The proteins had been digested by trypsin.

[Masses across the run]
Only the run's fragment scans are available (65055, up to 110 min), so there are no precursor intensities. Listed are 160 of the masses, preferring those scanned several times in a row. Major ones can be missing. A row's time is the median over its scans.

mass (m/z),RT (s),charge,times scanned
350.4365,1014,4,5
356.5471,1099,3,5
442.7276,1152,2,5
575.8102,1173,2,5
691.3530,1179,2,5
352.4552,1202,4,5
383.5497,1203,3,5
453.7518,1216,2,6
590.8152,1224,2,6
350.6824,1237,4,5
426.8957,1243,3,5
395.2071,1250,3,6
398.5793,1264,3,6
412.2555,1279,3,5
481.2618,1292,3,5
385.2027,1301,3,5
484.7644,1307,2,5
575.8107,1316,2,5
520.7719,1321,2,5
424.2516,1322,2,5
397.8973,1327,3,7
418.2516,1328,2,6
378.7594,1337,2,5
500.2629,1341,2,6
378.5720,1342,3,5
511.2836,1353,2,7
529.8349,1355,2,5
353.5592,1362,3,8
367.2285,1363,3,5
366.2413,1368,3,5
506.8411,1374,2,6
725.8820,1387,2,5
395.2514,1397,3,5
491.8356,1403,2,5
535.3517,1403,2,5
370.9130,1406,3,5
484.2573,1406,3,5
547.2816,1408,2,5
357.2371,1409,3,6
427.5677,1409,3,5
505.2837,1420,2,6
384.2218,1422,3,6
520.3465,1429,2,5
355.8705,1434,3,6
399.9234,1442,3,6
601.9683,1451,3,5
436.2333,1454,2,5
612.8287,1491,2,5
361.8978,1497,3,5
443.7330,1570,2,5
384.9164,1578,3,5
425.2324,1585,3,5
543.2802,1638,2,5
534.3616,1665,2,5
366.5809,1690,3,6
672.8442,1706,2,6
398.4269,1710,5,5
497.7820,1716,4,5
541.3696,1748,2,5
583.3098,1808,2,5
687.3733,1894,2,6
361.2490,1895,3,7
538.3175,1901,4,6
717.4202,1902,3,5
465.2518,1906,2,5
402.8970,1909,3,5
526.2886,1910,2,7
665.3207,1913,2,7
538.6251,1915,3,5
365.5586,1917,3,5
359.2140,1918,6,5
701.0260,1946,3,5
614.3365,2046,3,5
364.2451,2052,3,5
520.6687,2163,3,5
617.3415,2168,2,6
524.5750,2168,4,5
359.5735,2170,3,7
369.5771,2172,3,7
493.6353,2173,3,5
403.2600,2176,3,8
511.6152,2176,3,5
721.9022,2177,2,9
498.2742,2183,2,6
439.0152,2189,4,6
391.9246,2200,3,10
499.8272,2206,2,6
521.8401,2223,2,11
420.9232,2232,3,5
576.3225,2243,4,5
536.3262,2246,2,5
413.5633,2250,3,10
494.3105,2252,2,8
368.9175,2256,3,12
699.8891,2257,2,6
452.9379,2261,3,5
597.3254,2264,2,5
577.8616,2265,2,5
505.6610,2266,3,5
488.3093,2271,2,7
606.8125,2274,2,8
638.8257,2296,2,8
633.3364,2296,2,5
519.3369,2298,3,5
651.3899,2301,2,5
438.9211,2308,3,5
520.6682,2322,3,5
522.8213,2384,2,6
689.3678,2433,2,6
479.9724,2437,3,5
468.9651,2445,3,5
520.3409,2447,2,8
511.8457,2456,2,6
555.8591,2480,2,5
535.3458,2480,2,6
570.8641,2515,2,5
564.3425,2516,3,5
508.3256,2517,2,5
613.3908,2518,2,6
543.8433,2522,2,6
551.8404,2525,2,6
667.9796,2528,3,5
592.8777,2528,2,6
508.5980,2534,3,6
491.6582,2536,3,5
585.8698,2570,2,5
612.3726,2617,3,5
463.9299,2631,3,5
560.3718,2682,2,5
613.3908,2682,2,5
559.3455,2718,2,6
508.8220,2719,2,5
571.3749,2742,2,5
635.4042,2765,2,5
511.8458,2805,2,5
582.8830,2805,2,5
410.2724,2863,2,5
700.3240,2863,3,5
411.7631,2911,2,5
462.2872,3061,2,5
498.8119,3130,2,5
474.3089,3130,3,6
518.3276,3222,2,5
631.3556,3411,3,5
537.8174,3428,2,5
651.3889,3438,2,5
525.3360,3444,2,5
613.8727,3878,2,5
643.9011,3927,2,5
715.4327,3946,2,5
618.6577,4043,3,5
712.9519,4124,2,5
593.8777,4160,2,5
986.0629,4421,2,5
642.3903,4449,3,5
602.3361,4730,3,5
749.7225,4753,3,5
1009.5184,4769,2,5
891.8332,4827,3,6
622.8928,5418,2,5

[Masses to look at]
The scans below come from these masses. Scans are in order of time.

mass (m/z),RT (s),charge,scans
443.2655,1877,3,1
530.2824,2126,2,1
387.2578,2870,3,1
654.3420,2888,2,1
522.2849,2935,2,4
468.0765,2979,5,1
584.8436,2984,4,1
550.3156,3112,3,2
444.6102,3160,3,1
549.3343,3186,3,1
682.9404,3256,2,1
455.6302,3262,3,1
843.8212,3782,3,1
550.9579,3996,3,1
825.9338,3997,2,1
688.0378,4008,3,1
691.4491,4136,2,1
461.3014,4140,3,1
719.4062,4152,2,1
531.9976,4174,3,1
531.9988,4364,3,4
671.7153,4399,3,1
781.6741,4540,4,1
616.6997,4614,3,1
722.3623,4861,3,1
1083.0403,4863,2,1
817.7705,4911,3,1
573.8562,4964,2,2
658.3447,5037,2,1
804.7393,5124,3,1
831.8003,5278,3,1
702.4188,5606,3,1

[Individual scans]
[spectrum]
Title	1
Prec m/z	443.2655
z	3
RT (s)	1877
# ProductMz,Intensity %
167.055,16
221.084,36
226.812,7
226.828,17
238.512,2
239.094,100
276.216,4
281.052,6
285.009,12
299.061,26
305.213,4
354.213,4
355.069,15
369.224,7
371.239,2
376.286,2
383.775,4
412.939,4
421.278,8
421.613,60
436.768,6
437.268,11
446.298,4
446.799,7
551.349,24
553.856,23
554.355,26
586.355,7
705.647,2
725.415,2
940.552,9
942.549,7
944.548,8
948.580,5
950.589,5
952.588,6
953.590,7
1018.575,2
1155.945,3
Putative peptide: unknown

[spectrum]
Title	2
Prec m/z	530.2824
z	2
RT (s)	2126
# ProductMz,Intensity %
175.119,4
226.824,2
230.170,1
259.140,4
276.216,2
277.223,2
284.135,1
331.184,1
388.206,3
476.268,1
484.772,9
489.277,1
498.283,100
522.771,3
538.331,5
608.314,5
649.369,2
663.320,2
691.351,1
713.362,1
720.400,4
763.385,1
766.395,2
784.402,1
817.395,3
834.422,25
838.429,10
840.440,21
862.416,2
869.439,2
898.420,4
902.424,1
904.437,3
Putative peptide: (tmtpro)-M(ox)GFGATR, probability 90%
Annotation:
| m/z | ion |
|---|---|
| 175.119 | y1 |
| 259.140 | y2-NH3 |
| 498.283 | parent-CH4SO++ |
| 608.314 | y6 |
| 713.362 | b4 |
| 720.400 | b5-CH4SO |
| 766.395 | b5-H2O |
| 784.402 | b5 |

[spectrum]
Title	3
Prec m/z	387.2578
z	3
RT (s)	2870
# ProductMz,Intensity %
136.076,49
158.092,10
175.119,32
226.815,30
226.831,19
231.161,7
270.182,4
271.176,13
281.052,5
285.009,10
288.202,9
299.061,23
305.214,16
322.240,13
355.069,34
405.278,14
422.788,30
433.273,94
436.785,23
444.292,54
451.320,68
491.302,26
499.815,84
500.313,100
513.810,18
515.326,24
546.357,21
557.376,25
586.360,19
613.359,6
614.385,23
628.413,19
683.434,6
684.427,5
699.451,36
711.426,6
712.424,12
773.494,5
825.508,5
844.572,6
Putative peptide: (tmtpro)-RAALGVLR, probability 99%
Annotation:
| m/z | ion |
|---|---|
| 158.092 | y1-NH3 |
| 175.119 | y1 |
| 231.161 | b1++ |
| 270.182 | internal LGV |
| 271.176 | y2-NH3 |
| 288.202 | y2 |
| 305.214 | cleaved tag |
| 436.785 | b6++ |
| 444.292 | y4 |
| 515.326 | b2-NH3 |
| 557.376 | y5 |
| 586.360 | b3-NH3 |
| 628.413 | y6 |
| 699.451 | y7 |
| 773.494 | b5 |

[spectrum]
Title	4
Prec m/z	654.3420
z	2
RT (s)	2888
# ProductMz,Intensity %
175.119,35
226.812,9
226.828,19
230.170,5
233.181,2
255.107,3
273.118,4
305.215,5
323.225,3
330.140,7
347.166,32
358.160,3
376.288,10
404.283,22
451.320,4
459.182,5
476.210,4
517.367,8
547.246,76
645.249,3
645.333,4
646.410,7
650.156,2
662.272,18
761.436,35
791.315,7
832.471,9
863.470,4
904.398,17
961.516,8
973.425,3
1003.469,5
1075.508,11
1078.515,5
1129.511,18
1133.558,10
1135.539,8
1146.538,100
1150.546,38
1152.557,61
Putative peptide: (tmtpro)-VLEN(deam)AEGDR, probability 99%
Annotation:
| m/z | ion |
|---|---|
| 175.119 | y1 |
| 273.118 | y2-NH3 |
| 305.215 | cleaved tag |
| 330.140 | y3-NH3 |
| 347.166 | y3 |
| 358.160 | internal LEN(deam) |
| 376.288 | a1 |
| 404.283 | b1 |
| 459.182 | y4-NH3 |
| 476.210 | y4 |
| 517.367 | b2 |
| 547.246 | y5 |
| 645.249 | y6-NH3 |
| 645.333 | parent-H2O++ |
| 646.410 | b3 |
| 662.272 | y6 |
| 761.436 | b4 |
| 791.315 | y7 |
| 832.471 | b5 |
| 904.398 | y8 |
| 961.516 | b6 |
| 1133.558 | b8 |

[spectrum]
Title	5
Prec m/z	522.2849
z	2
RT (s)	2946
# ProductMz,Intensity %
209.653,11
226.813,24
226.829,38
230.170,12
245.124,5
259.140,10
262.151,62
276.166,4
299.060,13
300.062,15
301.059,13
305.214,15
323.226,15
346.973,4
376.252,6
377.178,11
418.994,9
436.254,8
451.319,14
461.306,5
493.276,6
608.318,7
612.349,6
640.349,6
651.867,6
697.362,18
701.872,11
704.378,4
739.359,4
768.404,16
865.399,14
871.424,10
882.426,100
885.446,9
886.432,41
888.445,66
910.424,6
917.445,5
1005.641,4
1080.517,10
Relative to scan 2, the neutral mass is about 16.00 Da lighter. Recurring here: scan 2's y6. Shifted by that mass: scan 2's b4 to 697.362, b5 to 768.404.
Putative peptide: (tmtpro)-MGFGATR, probability 90%
Annotation:
| m/z | ion |
|---|---|
| 259.140 | y2-NH3 |
| 276.166 | y2 |
| 305.214 | cleaved tag |
| 436.254 | b1 |
| 493.276 | b2 |
| 608.318 | y6 |
| 612.349 | a3 |
| 640.349 | b3 |
| 697.362 | b4 |
| 768.404 | b5 |

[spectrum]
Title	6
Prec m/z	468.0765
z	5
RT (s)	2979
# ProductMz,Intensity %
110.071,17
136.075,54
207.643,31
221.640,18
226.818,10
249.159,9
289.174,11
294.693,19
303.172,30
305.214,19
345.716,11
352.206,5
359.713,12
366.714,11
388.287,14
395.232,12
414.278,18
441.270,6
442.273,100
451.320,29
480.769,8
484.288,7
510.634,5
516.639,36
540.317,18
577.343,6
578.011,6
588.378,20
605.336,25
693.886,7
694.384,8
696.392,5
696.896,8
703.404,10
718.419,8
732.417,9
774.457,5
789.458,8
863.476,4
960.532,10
Putative peptide: (tmtpro)-HYLAPSDK(tmtpro)LDHK(tmtpro), probability 99%
Annotation:
| m/z | ion |
|---|---|
| 110.071 | H immonium |
| 136.075 | Y immonium |
| 221.640 | b1++ |
| 294.693 | y2++ |
| 303.172 | b2++ |
| 305.214 | cleaved tag |
| 352.206 | y3++ |
| 359.713 | b3++ |
| 395.232 | b4++ |
| 414.278 | a1 |
| 442.273 | b1 |
| 451.320 | y1 |
| 484.288 | y7+++ |
| 516.639 | y8+++ |
| 540.317 | y9+++ |
| 577.343 | a2 |
| 578.011 | y10+++ |
| 588.378 | y2 |
| 605.336 | b2 |
| 703.404 | y3 |
| 718.419 | b3 |
| 732.417 | internal PSDK(tmtpro) |
| 774.457 | y8++ |
| 789.458 | b4 |
| 960.532 | internal PSDK(tmtpro)LD |

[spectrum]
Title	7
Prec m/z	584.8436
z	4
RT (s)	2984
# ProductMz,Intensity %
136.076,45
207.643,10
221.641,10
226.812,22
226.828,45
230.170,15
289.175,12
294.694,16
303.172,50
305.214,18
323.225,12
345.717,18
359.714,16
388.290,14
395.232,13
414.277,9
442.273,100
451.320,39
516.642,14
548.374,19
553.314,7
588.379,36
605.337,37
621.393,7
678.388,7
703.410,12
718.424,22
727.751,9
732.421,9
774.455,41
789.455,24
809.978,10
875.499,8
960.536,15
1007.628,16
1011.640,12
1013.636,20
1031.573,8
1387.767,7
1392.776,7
The same neutral mass as scan 6, at another charge and at about the same time. The peaks in common include that scan's b4, b4++, y1, y2, y2++, y3, y8++ and y8+++.
Putative peptide: (tmtpro)-HYLAPSDK(tmtpro)LDHK(tmtpro), probability 99%
Annotation:
| m/z | ion |
|---|---|
| 136.076 | Y immonium |
| 221.641 | b1++ |
| 294.694 | y2++ |
| 303.172 | b2++ |
| 305.214 | cleaved tag |
| 359.714 | b3++ |
| 395.232 | b4++ |
| 414.277 | a1 |
| 442.273 | b1 |
| 451.320 | y1 |
| 516.642 | y8+++ |
| 588.379 | y2 |
| 605.337 | b2 |
| 703.410 | y3 |
| 718.424 | b3 |
| 732.421 | internal PSDK(tmtpro) |
| 774.455 | y8++ |
| 789.455 | b4 |
| 809.978 | y9++ |
| 960.536 | internal PSDK(tmtpro)LD |

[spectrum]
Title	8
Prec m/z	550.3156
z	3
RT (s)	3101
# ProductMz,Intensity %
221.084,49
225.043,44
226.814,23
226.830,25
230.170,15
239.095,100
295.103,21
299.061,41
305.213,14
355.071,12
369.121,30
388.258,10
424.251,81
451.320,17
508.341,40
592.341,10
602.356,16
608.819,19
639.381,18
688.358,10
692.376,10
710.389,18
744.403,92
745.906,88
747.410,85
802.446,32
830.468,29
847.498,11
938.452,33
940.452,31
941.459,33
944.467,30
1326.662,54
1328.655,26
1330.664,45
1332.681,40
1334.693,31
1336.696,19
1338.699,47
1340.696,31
Putative peptide: (tmtpro)-TGRLDYMGK(tmtpro), probability 99%
Annotation:
| m/z | ion |
|---|---|
| 305.213 | cleaved tag |
| 424.251 | b5++ |
| 451.320 | y1 |
| 508.341 | y2 |
| 602.356 | b3-NH3 |
| 639.381 | y3 |
| 802.446 | y4 |
| 830.468 | b5-NH3 |
| 847.498 | b5 |

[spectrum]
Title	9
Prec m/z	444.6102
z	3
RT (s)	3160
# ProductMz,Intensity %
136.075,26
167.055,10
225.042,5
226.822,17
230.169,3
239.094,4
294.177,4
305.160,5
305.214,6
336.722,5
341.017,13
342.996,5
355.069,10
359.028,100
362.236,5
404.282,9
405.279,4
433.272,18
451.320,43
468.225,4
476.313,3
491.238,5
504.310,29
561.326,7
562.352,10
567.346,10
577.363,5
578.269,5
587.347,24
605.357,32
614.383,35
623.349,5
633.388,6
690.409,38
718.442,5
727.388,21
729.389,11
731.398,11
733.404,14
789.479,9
Putative peptide: (tmtpro)-GAATLYK(tmtpro), probability 99%
Annotation:
| m/z | ion |
|---|---|
| 136.075 | Y immonium |
| 305.214 | cleaved tag |
| 362.236 | b1 |
| 405.279 | a2 |
| 433.272 | b2 |
| 451.320 | y1 |
| 476.313 | a3 |
| 504.310 | b3 |
| 577.363 | a4 |
| 587.347 | b4-H2O |
| 605.357 | b4 |
| 614.383 | y2 |
| 718.442 | b5 |

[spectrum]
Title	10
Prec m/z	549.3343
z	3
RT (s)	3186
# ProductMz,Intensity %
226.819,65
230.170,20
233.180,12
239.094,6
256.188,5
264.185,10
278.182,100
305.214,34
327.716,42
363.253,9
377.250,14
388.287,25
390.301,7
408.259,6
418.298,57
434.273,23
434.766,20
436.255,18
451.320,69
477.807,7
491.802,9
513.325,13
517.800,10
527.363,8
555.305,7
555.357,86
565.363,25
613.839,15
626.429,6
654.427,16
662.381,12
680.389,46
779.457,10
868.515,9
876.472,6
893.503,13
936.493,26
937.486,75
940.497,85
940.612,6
Putative peptide: (tmtpro)-IHVVNVN(deam)NK(tmtpro), probability 95%
Annotation:
| m/z | ion |
|---|---|
| 278.182 | b2++ |
| 305.214 | cleaved tag |
| 327.716 | b3++ |
| 377.250 | b4++ |
| 390.301 | a1 |
| 418.298 | b1 |
| 434.273 | b5++ |
| 451.320 | y1 |
| 527.363 | a2 |
| 555.357 | b2 |
| 565.363 | y2 |
| 626.429 | a3 |
| 654.427 | b3 |
| 662.381 | y3-H2O |
| 680.389 | y3 |
| 779.457 | y4 |
| 876.472 | y5-NH3 |
| 893.503 | y5 |

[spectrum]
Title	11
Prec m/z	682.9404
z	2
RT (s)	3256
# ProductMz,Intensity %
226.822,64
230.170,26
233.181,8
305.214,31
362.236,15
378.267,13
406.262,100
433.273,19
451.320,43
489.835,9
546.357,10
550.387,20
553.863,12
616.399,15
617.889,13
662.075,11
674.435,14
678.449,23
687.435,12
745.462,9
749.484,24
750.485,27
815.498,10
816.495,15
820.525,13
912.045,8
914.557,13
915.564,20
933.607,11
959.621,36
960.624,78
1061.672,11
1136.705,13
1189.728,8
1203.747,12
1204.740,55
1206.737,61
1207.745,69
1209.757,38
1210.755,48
Putative peptide: (tmtpro)-TPIAGAVK(tmtpro), probability 99%
Annotation:
| m/z | ion |
|---|---|
| 305.214 | cleaved tag |
| 378.267 | a1 |
| 406.262 | b1 |
| 451.320 | y1 |
| 550.387 | y2 |
| 616.399 | b3 |
| 678.449 | y4 |
| 687.435 | b4 |
| 749.484 | y5 |
| 815.498 | b6 |
| 914.557 | b7 |
| 959.621 | y7 |

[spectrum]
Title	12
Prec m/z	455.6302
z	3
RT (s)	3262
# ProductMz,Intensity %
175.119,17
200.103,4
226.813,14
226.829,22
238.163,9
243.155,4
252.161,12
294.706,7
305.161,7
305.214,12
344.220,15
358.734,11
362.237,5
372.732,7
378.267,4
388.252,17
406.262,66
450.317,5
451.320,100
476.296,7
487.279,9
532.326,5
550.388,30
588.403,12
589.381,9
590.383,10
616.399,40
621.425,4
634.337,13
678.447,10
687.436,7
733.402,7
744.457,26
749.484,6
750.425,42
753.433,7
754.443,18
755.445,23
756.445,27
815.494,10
Same neutral mass as scan 11, in a different charge state and at about the same time. The peaks in common include scan 11's b1, b3, b4, b6, y1, y2, y4 and y5.
Putative peptide: (tmtpro)-TPIAGAVK(tmtpro), probability 99%
Annotation:
| m/z | ion |
|---|---|
| 200.103 | internal AGA |
| 305.214 | cleaved tag |
| 378.267 | a1 |
| 406.262 | b1 |
| 451.320 | y1 |
| 550.388 | y2 |
| 588.403 | a3 |
| 616.399 | b3 |
| 621.425 | y3 |
| 678.447 | y4 |
| 687.436 | b4 |
| 744.457 | b5 |
| 749.484 | y5 |
| 815.494 | b6 |

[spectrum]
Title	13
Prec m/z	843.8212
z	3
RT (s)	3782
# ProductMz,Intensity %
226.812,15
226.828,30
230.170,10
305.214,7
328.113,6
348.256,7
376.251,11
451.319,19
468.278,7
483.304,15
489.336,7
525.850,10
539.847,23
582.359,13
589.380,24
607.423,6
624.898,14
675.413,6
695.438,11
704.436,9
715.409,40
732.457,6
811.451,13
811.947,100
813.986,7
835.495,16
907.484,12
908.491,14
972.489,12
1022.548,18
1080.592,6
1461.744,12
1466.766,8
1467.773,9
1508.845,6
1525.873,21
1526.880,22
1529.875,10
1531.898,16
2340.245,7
Putative peptide: (tmtpro)-K(tmtpro)GGNIVATGTPDDIMK(tmtpro), probability 99%
Annotation:
| m/z | ion |
|---|---|
| 305.214 | cleaved tag |
| 328.113 | internal PDD |
| 451.319 | y1 |
| 483.304 | b4++ |
| 539.847 | b5++ |
| 582.359 | y2 |
| 589.380 | b6++ |
| 624.898 | b7++ |
| 695.438 | y3 |
| 907.484 | y5-H2O |
| 908.491 | y5-H2O isotope |
| 1022.548 | y6 |

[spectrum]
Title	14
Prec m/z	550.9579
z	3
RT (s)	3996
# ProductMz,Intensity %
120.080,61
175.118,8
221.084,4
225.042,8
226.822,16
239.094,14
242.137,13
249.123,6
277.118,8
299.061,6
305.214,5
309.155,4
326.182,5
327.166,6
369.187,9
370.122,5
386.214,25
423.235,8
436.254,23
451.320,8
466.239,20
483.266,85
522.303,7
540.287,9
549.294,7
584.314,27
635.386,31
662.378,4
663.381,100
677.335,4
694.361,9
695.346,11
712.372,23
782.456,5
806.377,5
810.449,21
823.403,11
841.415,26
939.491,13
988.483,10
Putative peptide: (tmtpro)-MNIFEQTPPNR, probability 99%
Annotation:
| m/z | ion |
|---|---|
| 120.080 | F immonium |
| 175.118 | y1 |
| 242.137 | y4++ |
| 249.123 | internal FE-CO |
| 277.118 | internal FE |
| 305.214 | cleaved tag |
| 309.155 | internal PPN |
| 327.166 | internal QTP |
| 369.187 | y3-NH3 |
| 386.214 | y3 |
| 436.254 | b1 |
| 466.239 | y4-NH3 |
| 483.266 | y4 |
| 522.303 | a2 |
| 584.314 | y5 |
| 635.386 | a3 |
| 663.381 | b3 |
| 694.361 | y6-H2O |
| 695.346 | y6-NH3 |
| 712.372 | y6 |
| 782.456 | a4 |
| 810.449 | b4 |
| 823.403 | y7-H2O |
| 841.415 | y7 |
| 939.491 | b5 |
| 988.483 | y8 |

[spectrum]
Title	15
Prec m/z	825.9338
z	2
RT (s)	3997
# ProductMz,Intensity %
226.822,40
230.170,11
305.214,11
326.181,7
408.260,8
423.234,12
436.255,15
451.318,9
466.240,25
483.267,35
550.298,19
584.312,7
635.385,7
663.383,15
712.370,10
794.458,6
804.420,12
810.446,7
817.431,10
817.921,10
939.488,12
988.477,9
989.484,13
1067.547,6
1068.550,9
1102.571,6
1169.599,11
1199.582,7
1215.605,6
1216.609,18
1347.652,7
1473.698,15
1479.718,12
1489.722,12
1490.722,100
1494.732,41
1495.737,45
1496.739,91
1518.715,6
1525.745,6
The same neutral mass as scan 14, in a different charge state and at about the same time. Recurring here: that scan's b1, b3, b4, b5, y4, y5, y6 and y8.
Putative peptide: (tmtpro)-MNIFEQTPPNR, probability 99%
Annotation:
| m/z | ion |
|---|---|
| 305.214 | cleaved tag |
| 408.260 | a1 |
| 436.255 | b1 |
| 466.240 | y4-NH3 |
| 483.267 | y4 |
| 550.298 | b2 |
| 584.312 | y5 |
| 635.385 | a3 |
| 663.383 | b3 |
| 712.370 | y6 |
| 810.446 | b4 |
| 939.488 | b5 |
| 988.477 | y8 |
| 1067.547 | b6 |
| 1215.605 | y10 |

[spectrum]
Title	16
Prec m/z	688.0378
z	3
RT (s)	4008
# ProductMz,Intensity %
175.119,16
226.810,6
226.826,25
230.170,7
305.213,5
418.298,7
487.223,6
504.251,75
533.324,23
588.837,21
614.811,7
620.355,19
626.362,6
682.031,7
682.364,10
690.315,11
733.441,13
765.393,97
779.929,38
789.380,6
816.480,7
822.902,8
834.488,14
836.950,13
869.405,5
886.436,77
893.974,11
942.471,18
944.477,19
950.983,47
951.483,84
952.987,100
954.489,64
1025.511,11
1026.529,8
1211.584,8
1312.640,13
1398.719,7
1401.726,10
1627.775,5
Putative peptide: (tmtpro)-LDSITWRPVADNNTR, probability 99%
Annotation:
| m/z | ion |
|---|---|
| 175.119 | y1 |
| 305.213 | cleaved tag |
| 418.298 | b1 |
| 487.223 | y4-NH3 |
| 504.251 | y4 |
| 533.324 | b2 |
| 588.837 | b7++ |
| 614.811 | y10++ |
| 620.355 | b3 |
| 682.031 | parent-H2O+++ |
| 682.364 | parent-NH3+++ |
| 690.315 | y6 |
| 733.441 | b4 |
| 765.393 | y13++ |
| 779.929 | b11++ |
| 789.380 | y7 |
| 816.480 | b5-H2O |
| 822.902 | y14++ |
| 834.488 | b5 |
| 836.950 | b12++ |
| 869.405 | y8-NH3 |
| 886.436 | y8 |
| 893.974 | b13++ |
| 1025.511 | y9-NH3 |
| 1211.584 | y10-NH3 |
| 1312.640 | y11-NH3 |
| 1627.775 | y14-NH3 |

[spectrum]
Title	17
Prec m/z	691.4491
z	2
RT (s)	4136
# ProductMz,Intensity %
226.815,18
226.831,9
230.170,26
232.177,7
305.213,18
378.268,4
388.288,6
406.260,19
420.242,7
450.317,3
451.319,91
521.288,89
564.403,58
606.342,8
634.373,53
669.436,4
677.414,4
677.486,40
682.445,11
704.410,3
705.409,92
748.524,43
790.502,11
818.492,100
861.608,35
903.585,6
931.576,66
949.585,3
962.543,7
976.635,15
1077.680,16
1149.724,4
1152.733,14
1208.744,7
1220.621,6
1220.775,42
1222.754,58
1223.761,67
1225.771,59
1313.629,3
Putative peptide: (tmtpro)-TDIALIK(tmtpro), probability 99%
Annotation:
| m/z | ion |
|---|---|
| 305.213 | cleaved tag |
| 378.268 | a1 |
| 406.260 | b1 |
| 451.319 | y1 |
| 521.288 | b2 |
| 564.403 | y2 |
| 634.373 | b3 |
| 677.414 | a4 |
| 677.486 | y3 |
| 682.445 | parent-H2O++ |
| 705.409 | b4 |
| 748.524 | y4 |
| 790.502 | a5 |
| 818.492 | b5 |
| 861.608 | y5 |
| 903.585 | a6 |
| 931.576 | b6 |
| 976.635 | y6 |

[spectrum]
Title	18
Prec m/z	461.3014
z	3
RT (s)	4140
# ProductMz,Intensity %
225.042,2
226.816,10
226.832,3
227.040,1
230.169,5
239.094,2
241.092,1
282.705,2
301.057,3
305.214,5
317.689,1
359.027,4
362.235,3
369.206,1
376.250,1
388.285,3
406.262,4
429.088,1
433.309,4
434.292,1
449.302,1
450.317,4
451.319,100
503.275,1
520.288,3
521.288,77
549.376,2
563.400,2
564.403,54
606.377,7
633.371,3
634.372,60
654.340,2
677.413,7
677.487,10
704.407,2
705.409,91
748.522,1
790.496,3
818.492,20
The same neutral mass as scan 17, at another charge and at about the same time. The peaks in common include scan 17's b2, b3, b4, b5, y1, y2, y3 and y4.
Putative peptide: (tmtpro)-TDIALIK(tmtpro), probability 98%
Annotation:
| m/z | ion |
|---|---|
| 282.705 | y2++ |
| 305.214 | cleaved tag |
| 406.262 | b1 |
| 433.309 | y1-H2O |
| 434.292 | y1-NH3 |
| 451.319 | y1 |
| 503.275 | b2-H2O |
| 521.288 | b2 |
| 564.403 | y2 |
| 606.377 | a3 |
| 634.372 | b3 |
| 677.413 | a4 |
| 677.487 | y3 |
| 705.409 | b4 |
| 748.522 | y4 |
| 790.496 | a5 |
| 818.492 | b5 |

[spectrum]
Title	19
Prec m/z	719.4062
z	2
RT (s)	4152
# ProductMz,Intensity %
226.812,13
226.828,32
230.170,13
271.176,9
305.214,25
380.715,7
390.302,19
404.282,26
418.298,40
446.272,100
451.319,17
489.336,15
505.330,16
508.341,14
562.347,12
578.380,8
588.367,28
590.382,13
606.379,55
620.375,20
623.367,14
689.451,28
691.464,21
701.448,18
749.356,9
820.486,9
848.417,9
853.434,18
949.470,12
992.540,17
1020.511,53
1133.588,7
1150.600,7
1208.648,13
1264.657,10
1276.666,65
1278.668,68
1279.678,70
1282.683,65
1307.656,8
Putative peptide: (tmtpro)-IATVMGDSALR, probability 99%
Annotation:
| m/z | ion |
|---|---|
| 271.176 | y2-NH3 |
| 305.214 | cleaved tag |
| 390.302 | a1 |
| 418.298 | b1 |
| 446.272 | y4 |
| 489.336 | b2 |
| 590.382 | b3 |
| 689.451 | b4 |
| 749.356 | y7 |
| 820.486 | b5 |
| 848.417 | y8 |
| 949.470 | y9 |
| 992.540 | b7 |
| 1020.511 | y10 |
| 1150.600 | b9 |

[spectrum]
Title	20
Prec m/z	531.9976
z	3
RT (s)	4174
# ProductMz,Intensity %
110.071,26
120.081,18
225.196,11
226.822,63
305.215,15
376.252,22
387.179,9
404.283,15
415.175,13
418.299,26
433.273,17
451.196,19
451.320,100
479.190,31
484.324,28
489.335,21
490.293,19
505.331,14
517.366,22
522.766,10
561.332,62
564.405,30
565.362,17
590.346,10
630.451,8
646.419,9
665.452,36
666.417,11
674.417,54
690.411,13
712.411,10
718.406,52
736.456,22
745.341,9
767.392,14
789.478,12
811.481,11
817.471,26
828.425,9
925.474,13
Putative peptide: (tmtpro)-ANALLADGLK(tmtpro), probability 99%
Annotation:
| m/z | ion |
|---|---|
| 305.215 | cleaved tag |
| 376.252 | b1 |
| 451.320 | y1 |
| 490.293 | b2 |
| 561.332 | b3 |
| 564.405 | y2 |
| 646.419 | a4 |
| 674.417 | b4 |
| 736.456 | y4 |
| 789.478 | y5-H2O |

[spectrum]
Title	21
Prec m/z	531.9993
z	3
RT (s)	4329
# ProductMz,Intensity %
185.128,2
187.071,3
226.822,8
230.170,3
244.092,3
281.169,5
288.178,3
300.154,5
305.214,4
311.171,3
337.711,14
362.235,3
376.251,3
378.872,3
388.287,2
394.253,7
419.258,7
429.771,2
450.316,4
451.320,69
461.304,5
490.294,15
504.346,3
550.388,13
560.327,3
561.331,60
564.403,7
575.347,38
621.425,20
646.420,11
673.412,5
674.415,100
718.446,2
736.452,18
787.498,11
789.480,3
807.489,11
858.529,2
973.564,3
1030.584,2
The same precursor as scan 20, but 3 min later. Recurring here: scan 20's b1, b2, b3, b4, y1, y2 and y4.
Putative peptide: (tmtpro)-ANALLADGLK(tmtpro), probability 90%; else (tmtpro)-GVNVLADAVK(tmtpro), probability 5%
Another sequence also explains some of the peaks.
Annotation under the best match:
| m/z | ion |
|---|---|
| 185.128 | internal AL |
| 187.071 | internal AD |
| 244.092 | internal ADG |
| 300.154 | internal LAD |
| 305.214 | cleaved tag |
| 376.251 | b1 |
| 451.320 | y1 |
| 490.294 | b2 |
| 561.331 | b3 |
| 564.403 | y2 |
| 621.425 | y3 |
| 646.420 | a4 |
| 674.415 | b4 |
| 718.446 | y4-H2O |
| 736.452 | y4 |
| 787.498 | b5 |
| 789.480 | y5-H2O |
| 807.489 | y5 |
| 858.529 | b6 |
| 973.564 | b7 |
| 1030.584 | b8 |

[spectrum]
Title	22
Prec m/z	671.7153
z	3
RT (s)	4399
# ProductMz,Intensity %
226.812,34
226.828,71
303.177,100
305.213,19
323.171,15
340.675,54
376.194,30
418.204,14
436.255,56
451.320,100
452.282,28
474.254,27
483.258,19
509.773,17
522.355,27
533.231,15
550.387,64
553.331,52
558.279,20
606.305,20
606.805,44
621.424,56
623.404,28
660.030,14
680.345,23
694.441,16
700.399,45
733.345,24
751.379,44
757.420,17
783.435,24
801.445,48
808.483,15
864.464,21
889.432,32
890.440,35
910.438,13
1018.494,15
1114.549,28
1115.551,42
Putative peptide: (tmtpro)-MPM(ox)AITAENLAVK(tmtpro), probability 95%
Annotation:
| m/z | ion |
|---|---|
| 305.213 | cleaved tag |
| 436.255 | b1 |
| 451.320 | y1 |
| 550.387 | y2 |
| 621.424 | y3 |
| 680.345 | b3 |
| 751.379 | b4 |
| 864.464 | b5 |
Likely co-fragmented peptide: (tmtpro)-FTFTPPQGVTVDDQR/3 at m/z 671.35, with y2 303.177, y3 418.204, y4 533.231, b2 553.331, b3 700.399, y6 733.345, b4 801.445, y8 889.432, y10 1114.549

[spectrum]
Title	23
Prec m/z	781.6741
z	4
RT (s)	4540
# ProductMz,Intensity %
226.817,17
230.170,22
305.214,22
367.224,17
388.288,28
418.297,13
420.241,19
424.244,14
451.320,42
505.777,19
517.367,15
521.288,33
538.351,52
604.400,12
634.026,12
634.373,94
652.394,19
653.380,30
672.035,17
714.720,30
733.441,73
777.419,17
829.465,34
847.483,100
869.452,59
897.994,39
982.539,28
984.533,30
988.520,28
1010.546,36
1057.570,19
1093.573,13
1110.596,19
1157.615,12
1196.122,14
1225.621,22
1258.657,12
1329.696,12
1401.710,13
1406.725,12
Putative peptide: (tmtpro)-DTLVNYFTAHK(tmtpro)DQLSEDSK(tmtpro), probability 99%
Annotation:
| m/z | ion |
|---|---|
| 305.214 | cleaved tag |
| 420.241 | b1 |
| 451.320 | y1 |
| 521.288 | b2 |
| 538.351 | y2 |
| 634.373 | b3 |
| 653.380 | y3 |
| 672.035 | b12+++ |
| 714.720 | b13+++ |
| 733.441 | b4 |
| 777.419 | parent-NH3++++ |
| 829.465 | y9++ |
| 847.483 | b5 |
| 869.452 | y5 |
| 897.994 | y10++ |
| 982.539 | y6 |
| 1010.546 | b6 |
| 1057.570 | y13++ |
| 1093.573 | y7-NH3 |
| 1110.596 | y7 |
| 1157.615 | b7 |
| 1196.122 | y15++ |
| 1225.621 | y8 |
| 1258.657 | b8 |
| 1329.696 | b9 |

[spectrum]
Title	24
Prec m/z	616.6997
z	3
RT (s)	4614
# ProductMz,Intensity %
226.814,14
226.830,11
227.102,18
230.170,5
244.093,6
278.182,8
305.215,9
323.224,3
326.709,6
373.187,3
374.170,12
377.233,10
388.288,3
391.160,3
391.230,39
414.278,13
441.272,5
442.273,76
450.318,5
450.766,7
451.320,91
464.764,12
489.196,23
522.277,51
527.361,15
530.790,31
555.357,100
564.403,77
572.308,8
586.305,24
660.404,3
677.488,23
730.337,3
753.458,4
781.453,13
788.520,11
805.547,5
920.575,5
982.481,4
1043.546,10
Putative peptide: (tmtpro)-HLPEFDQLIK(tmtpro), probability 99%
Annotation:
| m/z | ion |
|---|---|
| 227.102 | internal PE |
| 244.093 | internal DQ |
| 278.182 | b2++ |
| 305.215 | cleaved tag |
| 326.709 | b3++ |
| 374.170 | internal PEF |
| 391.160 | internal FDQ |
| 391.230 | b4++ |
| 414.278 | a1 |
| 442.273 | b1 |
| 451.320 | y1 |
| 464.764 | b5++ |
| 489.196 | internal PEFD |
| 522.277 | b6++ |
| 527.361 | a2 |
| 555.357 | b2 |
| 564.403 | y2 |
| 586.305 | b7++ |
| 677.488 | y3 |
| 730.337 | internal PEFDQL |
| 753.458 | a4 |
| 781.453 | b4 |
| 788.520 | y4-NH3 |
| 805.547 | y4 |
| 920.575 | y5 |
| 1043.546 | b6 |

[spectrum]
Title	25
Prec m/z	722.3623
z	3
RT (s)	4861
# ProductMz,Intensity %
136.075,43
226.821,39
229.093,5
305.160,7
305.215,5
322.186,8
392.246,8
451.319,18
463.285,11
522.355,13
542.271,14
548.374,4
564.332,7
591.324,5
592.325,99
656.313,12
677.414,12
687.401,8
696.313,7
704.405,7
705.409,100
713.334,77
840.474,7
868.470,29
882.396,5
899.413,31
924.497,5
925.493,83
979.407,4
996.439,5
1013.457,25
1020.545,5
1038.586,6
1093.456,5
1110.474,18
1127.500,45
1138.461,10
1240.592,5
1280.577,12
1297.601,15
Putative peptide: (tmtpro)-SAELYGINNWGNGYFR, probability 99%
Annotation:
| m/z | ion |
|---|---|
| 136.075 | Y immonium |
| 229.093 | internal NN |
| 305.160 | y2-NH3 |
| 305.215 | cleaved tag |
| 322.186 | y2 |
| 392.246 | b1 |
| 463.285 | b2 |
| 542.271 | y4 |
| 564.332 | a3 |
| 592.325 | b3 |
| 656.313 | y5 |
| 677.414 | a4 |
| 687.401 | b4-H2O |
| 696.313 | y6-NH3 |
| 705.409 | b4 |
| 713.334 | y6 |
| 840.474 | a5 |
| 868.470 | b5 |
| 899.413 | y7 |
| 925.493 | b6 |
| 996.439 | y8-NH3 |
| 1013.457 | y8 |
| 1038.586 | b7 |
| 1110.474 | y9-NH3 |
| 1127.500 | y9 |
| 1240.592 | y10 |
| 1280.577 | y11-NH3 |
| 1297.601 | y11 |

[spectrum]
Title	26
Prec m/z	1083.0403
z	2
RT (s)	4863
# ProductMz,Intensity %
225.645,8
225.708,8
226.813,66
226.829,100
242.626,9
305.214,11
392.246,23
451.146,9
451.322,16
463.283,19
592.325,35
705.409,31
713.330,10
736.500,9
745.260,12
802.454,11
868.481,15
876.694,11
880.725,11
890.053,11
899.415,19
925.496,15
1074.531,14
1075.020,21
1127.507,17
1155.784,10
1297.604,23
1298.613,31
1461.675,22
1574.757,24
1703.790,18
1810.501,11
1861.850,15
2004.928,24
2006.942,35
The same neutral mass as scan 25, at another charge and at about the same time. Recurring here: that scan's b2, b3, b4, b6, y6, y7, y9 and y11.
Putative peptide: (tmtpro)-SAELYGINNWGNGYFR, probability 99%
Annotation:
| m/z | ion |
|---|---|
| 305.214 | cleaved tag |
| 392.246 | b1 |
| 463.283 | b2 |
| 592.325 | b3 |
| 705.409 | b4 |
| 713.330 | y6 |
| 899.415 | y7 |
| 925.496 | b6 |
| 1074.531 | parent-NH3++ |
| 1127.507 | y9 |
| 1297.604 | y11 |
| 1298.613 | y11 isotope |

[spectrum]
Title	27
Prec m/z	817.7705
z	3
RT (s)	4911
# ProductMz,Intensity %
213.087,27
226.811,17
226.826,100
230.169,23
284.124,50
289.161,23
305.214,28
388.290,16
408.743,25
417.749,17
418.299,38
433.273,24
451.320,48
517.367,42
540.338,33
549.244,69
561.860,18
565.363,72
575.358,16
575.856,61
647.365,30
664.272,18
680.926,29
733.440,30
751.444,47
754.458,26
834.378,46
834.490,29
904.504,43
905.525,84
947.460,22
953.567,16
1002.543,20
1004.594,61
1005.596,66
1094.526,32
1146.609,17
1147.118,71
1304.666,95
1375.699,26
Putative peptide: (tmtpro)-LVTDTAVPDAYSYWNK(tmtpro), probability 70%; else (tmtpro)-IVTDTAVPDAYSYWNK(tmtpro), probability 30%
The sequence fits with Ile and with Leu.
Annotation under the best match:
| m/z | ion |
|---|---|
| 284.124 | internal PDA |
| 305.214 | cleaved tag |
| 418.299 | b1 |
| 451.320 | y1 |
| 517.367 | b2 |
| 565.363 | y2 |
| 733.440 | b4 |
| 751.444 | y3 |
| 834.490 | b5 |
| 905.525 | b6 |
| 1004.594 | b7 |
| 1005.596 | b7 isotope |

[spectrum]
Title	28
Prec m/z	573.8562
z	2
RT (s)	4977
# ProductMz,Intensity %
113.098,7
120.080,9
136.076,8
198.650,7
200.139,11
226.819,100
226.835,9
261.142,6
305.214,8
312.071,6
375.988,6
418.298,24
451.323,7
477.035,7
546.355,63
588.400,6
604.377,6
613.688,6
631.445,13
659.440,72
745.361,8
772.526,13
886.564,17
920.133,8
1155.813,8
Putative peptide: (tmtpro)-IQIINIE, probability 95%
Annotation:
| m/z | ion |
|---|---|
| 261.142 | y2 |
| 305.214 | cleaved tag |
| 418.298 | b1 |
| 546.355 | b2 |
| 631.445 | a3 |
| 659.440 | b3 |
| 772.526 | b4 |
| 886.564 | b5 |

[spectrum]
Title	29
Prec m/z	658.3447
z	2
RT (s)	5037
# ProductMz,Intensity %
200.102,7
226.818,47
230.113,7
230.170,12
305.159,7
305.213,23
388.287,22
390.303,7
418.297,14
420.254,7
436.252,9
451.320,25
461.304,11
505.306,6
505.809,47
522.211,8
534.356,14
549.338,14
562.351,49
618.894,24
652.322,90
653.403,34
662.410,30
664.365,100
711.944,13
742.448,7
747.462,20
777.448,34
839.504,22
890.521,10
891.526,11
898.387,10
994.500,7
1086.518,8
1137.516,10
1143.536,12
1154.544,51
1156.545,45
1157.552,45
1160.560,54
Putative peptide: (tmtpro)-LMDLNCFR, probability 98%
Annotation:
| m/z | ion |
|---|---|
| 305.159 | y2-NH3 |
| 305.213 | cleaved tag |
| 390.303 | a1 |
| 418.297 | b1 |
| 522.211 | y4-NH3 |
| 549.338 | b2 |
| 652.322 | y5 |
| 664.365 | b3 |
| 777.448 | b4 |
| 898.387 | y7 |
| 994.500 | b6 |

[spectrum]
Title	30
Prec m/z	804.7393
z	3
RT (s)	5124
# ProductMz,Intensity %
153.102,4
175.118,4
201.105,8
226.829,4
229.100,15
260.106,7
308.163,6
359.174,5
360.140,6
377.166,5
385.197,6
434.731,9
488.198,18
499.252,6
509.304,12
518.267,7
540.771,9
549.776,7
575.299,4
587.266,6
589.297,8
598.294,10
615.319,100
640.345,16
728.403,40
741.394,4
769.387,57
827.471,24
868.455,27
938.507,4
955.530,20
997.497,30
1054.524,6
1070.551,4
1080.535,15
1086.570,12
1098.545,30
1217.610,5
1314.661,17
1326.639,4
Putative peptide: (tmtpro)-GFMEVETPMMQVIPGGASAR, probability 99%
Annotation:
| m/z | ion |
|---|---|
| 175.118 | y1 |
| 201.105 | internal PM-CO |
| 229.100 | internal PM |
| 260.106 | internal MQ |
| 308.163 | y7++ |
| 359.174 | internal MQV |
| 360.140 | internal PMM |
| 488.198 | internal PMMQ |
| 509.304 | b2 |
| 518.267 | y6 |
| 587.266 | internal PMMQV |
| 598.294 | y7-NH3 |
| 615.319 | y7 |
| 640.345 | b3 |
| 728.403 | y8 |
| 741.394 | a4 |
| 769.387 | b4 |
| 827.471 | y9 |
| 868.455 | b5 |
| 938.507 | y10-NH3 |
| 955.530 | y10 |
| 997.497 | b6 |
| 1070.551 | a7 |
| 1080.535 | b7-H2O |
| 1086.570 | y11 |
| 1098.545 | b7 |
| 1217.610 | y12 |
| 1314.661 | y13 |
| 1326.639 | b9 |

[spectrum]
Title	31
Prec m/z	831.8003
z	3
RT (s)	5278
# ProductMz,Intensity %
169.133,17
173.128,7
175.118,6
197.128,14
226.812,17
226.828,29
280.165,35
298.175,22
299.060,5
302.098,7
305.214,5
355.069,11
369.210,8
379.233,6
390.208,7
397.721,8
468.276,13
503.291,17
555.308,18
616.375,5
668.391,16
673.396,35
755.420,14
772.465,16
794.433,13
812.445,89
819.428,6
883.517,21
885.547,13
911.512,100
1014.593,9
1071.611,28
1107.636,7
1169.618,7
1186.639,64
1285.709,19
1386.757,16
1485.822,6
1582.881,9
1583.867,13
Putative peptide: (tmtpro)-YSISGVPVTVN(deam)GELVGILTNR, probability 99%
Annotation:
| m/z | ion |
|---|---|
| 169.133 | internal VP-CO |
| 175.118 | y1 |
| 197.128 | internal VP |
| 280.165 | internal PVT-H2O |
| 298.175 | internal PVT |
| 302.098 | internal N(deam)GE |
| 305.214 | cleaved tag |
| 390.208 | y3 |
| 468.276 | b1 |
| 503.291 | y4 |
| 555.308 | b2 |
| 616.375 | y5 |
| 668.391 | b3 |
| 673.396 | y6 |
| 755.420 | b4 |
| 772.465 | y7 |
| 794.433 | b5-H2O |
| 812.445 | b5 |
| 883.517 | a6 |
| 885.547 | y8 |
| 911.512 | b6 |
| 1014.593 | y9 |
| 1071.611 | y10 |
| 1107.636 | b8 |
| 1169.618 | y11-NH3 |
| 1186.639 | y11 |
| 1285.709 | y12 |
| 1386.757 | y13 |
| 1485.822 | y14 |
| 1582.881 | y15 |

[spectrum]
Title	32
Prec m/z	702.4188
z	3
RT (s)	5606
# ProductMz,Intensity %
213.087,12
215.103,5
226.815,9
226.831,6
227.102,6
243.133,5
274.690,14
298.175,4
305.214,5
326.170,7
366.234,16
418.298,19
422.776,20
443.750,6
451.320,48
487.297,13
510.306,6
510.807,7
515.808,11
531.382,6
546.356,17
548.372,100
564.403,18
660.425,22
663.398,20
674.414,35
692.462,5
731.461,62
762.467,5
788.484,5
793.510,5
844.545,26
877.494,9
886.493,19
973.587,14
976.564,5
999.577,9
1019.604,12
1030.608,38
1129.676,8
Putative peptide: (tmtpro)-LLEALEGVVDVDPK(tmtpro), probability 99%
Annotation:
| m/z | ion |
|---|---|
| 213.087 | internal DP |
| 215.103 | internal VD |
| 243.133 | internal LE |
| 274.690 | y2++ |
| 305.214 | cleaved tag |
| 418.298 | b1 |
| 451.320 | y1 |
| 531.382 | b2 |
| 548.372 | y2 |
| 660.425 | b3 |
| 663.398 | y3 |
| 731.461 | b4 |
| 762.467 | y4 |
| 844.545 | b5 |
| 877.494 | y5 |
| 973.587 | b6 |
| 976.564 | y6 |
| 1030.608 | b7 |
| 1129.676 | b8 |

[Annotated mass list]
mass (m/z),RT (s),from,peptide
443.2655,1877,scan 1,no label
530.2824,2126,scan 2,(tmtpro)-M(ox)GFGATR
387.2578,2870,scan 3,(tmtpro)-RAALGVLR
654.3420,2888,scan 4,(tmtpro)-VLEN(deam)AEGDR
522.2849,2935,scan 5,(tmtpro)-MGFGATR
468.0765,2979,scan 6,(tmtpro)-HYLAPSDK(tmtpro)LDHK(tmtpro)
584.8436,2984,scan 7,(tmtpro)-HYLAPSDK(tmtpro)LDHK(tmtpro)
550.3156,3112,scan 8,(tmtpro)-TGRLDYMGK(tmtpro)
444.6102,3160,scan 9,(tmtpro)-GAATLYK(tmtpro)
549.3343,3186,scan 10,(tmtpro)-IHVVNVN(deam)NK(tmtpro)
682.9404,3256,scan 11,(tmtpro)-TPIAGAVK(tmtpro)
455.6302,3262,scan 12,(tmtpro)-TPIAGAVK(tmtpro)
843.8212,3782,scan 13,(tmtpro)-K(tmtpro)GGNIVATGTPDDIMK(tmtpro)
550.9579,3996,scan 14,(tmtpro)-MNIFEQTPPNR
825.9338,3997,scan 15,(tmtpro)-MNIFEQTPPNR
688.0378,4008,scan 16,(tmtpro)-LDSITWRPVADNNTR
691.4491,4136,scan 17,(tmtpro)-TDIALIK(tmtpro)
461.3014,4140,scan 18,(tmtpro)-TDIALIK(tmtpro)
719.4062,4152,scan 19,(tmtpro)-IATVMGDSALR
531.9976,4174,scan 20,(tmtpro)-ANALLADGLK(tmtpro)
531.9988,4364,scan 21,(tmtpro)-ANALLADGLK(tmtpro)
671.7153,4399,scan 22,(tmtpro)-MPM(ox)AITAENLAVK(tmtpro)
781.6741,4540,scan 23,(tmtpro)-DTLVNYFTAHK(tmtpro)DQLSEDSK(tmtpro)
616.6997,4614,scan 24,(tmtpro)-HLPEFDQLIK(tmtpro)
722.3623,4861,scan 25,(tmtpro)-SAELYGINNWGNGYFR
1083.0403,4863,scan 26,(tmtpro)-SAELYGINNWGNGYFR
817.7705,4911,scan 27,(tmtpro)-LVTDTAVPDAYSYWNK(tmtpro) (I or L uncertain)
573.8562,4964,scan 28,(tmtpro)-IQIINIE
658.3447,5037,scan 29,(tmtpro)-LMDLNCFR
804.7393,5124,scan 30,(tmtpro)-GFMEVETPMMQVIPGGASAR
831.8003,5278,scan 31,(tmtpro)-YSISGVPVTVN(deam)GELVGILTNR
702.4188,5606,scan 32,(tmtpro)-LLEALEGVVDVDPK(tmtpro)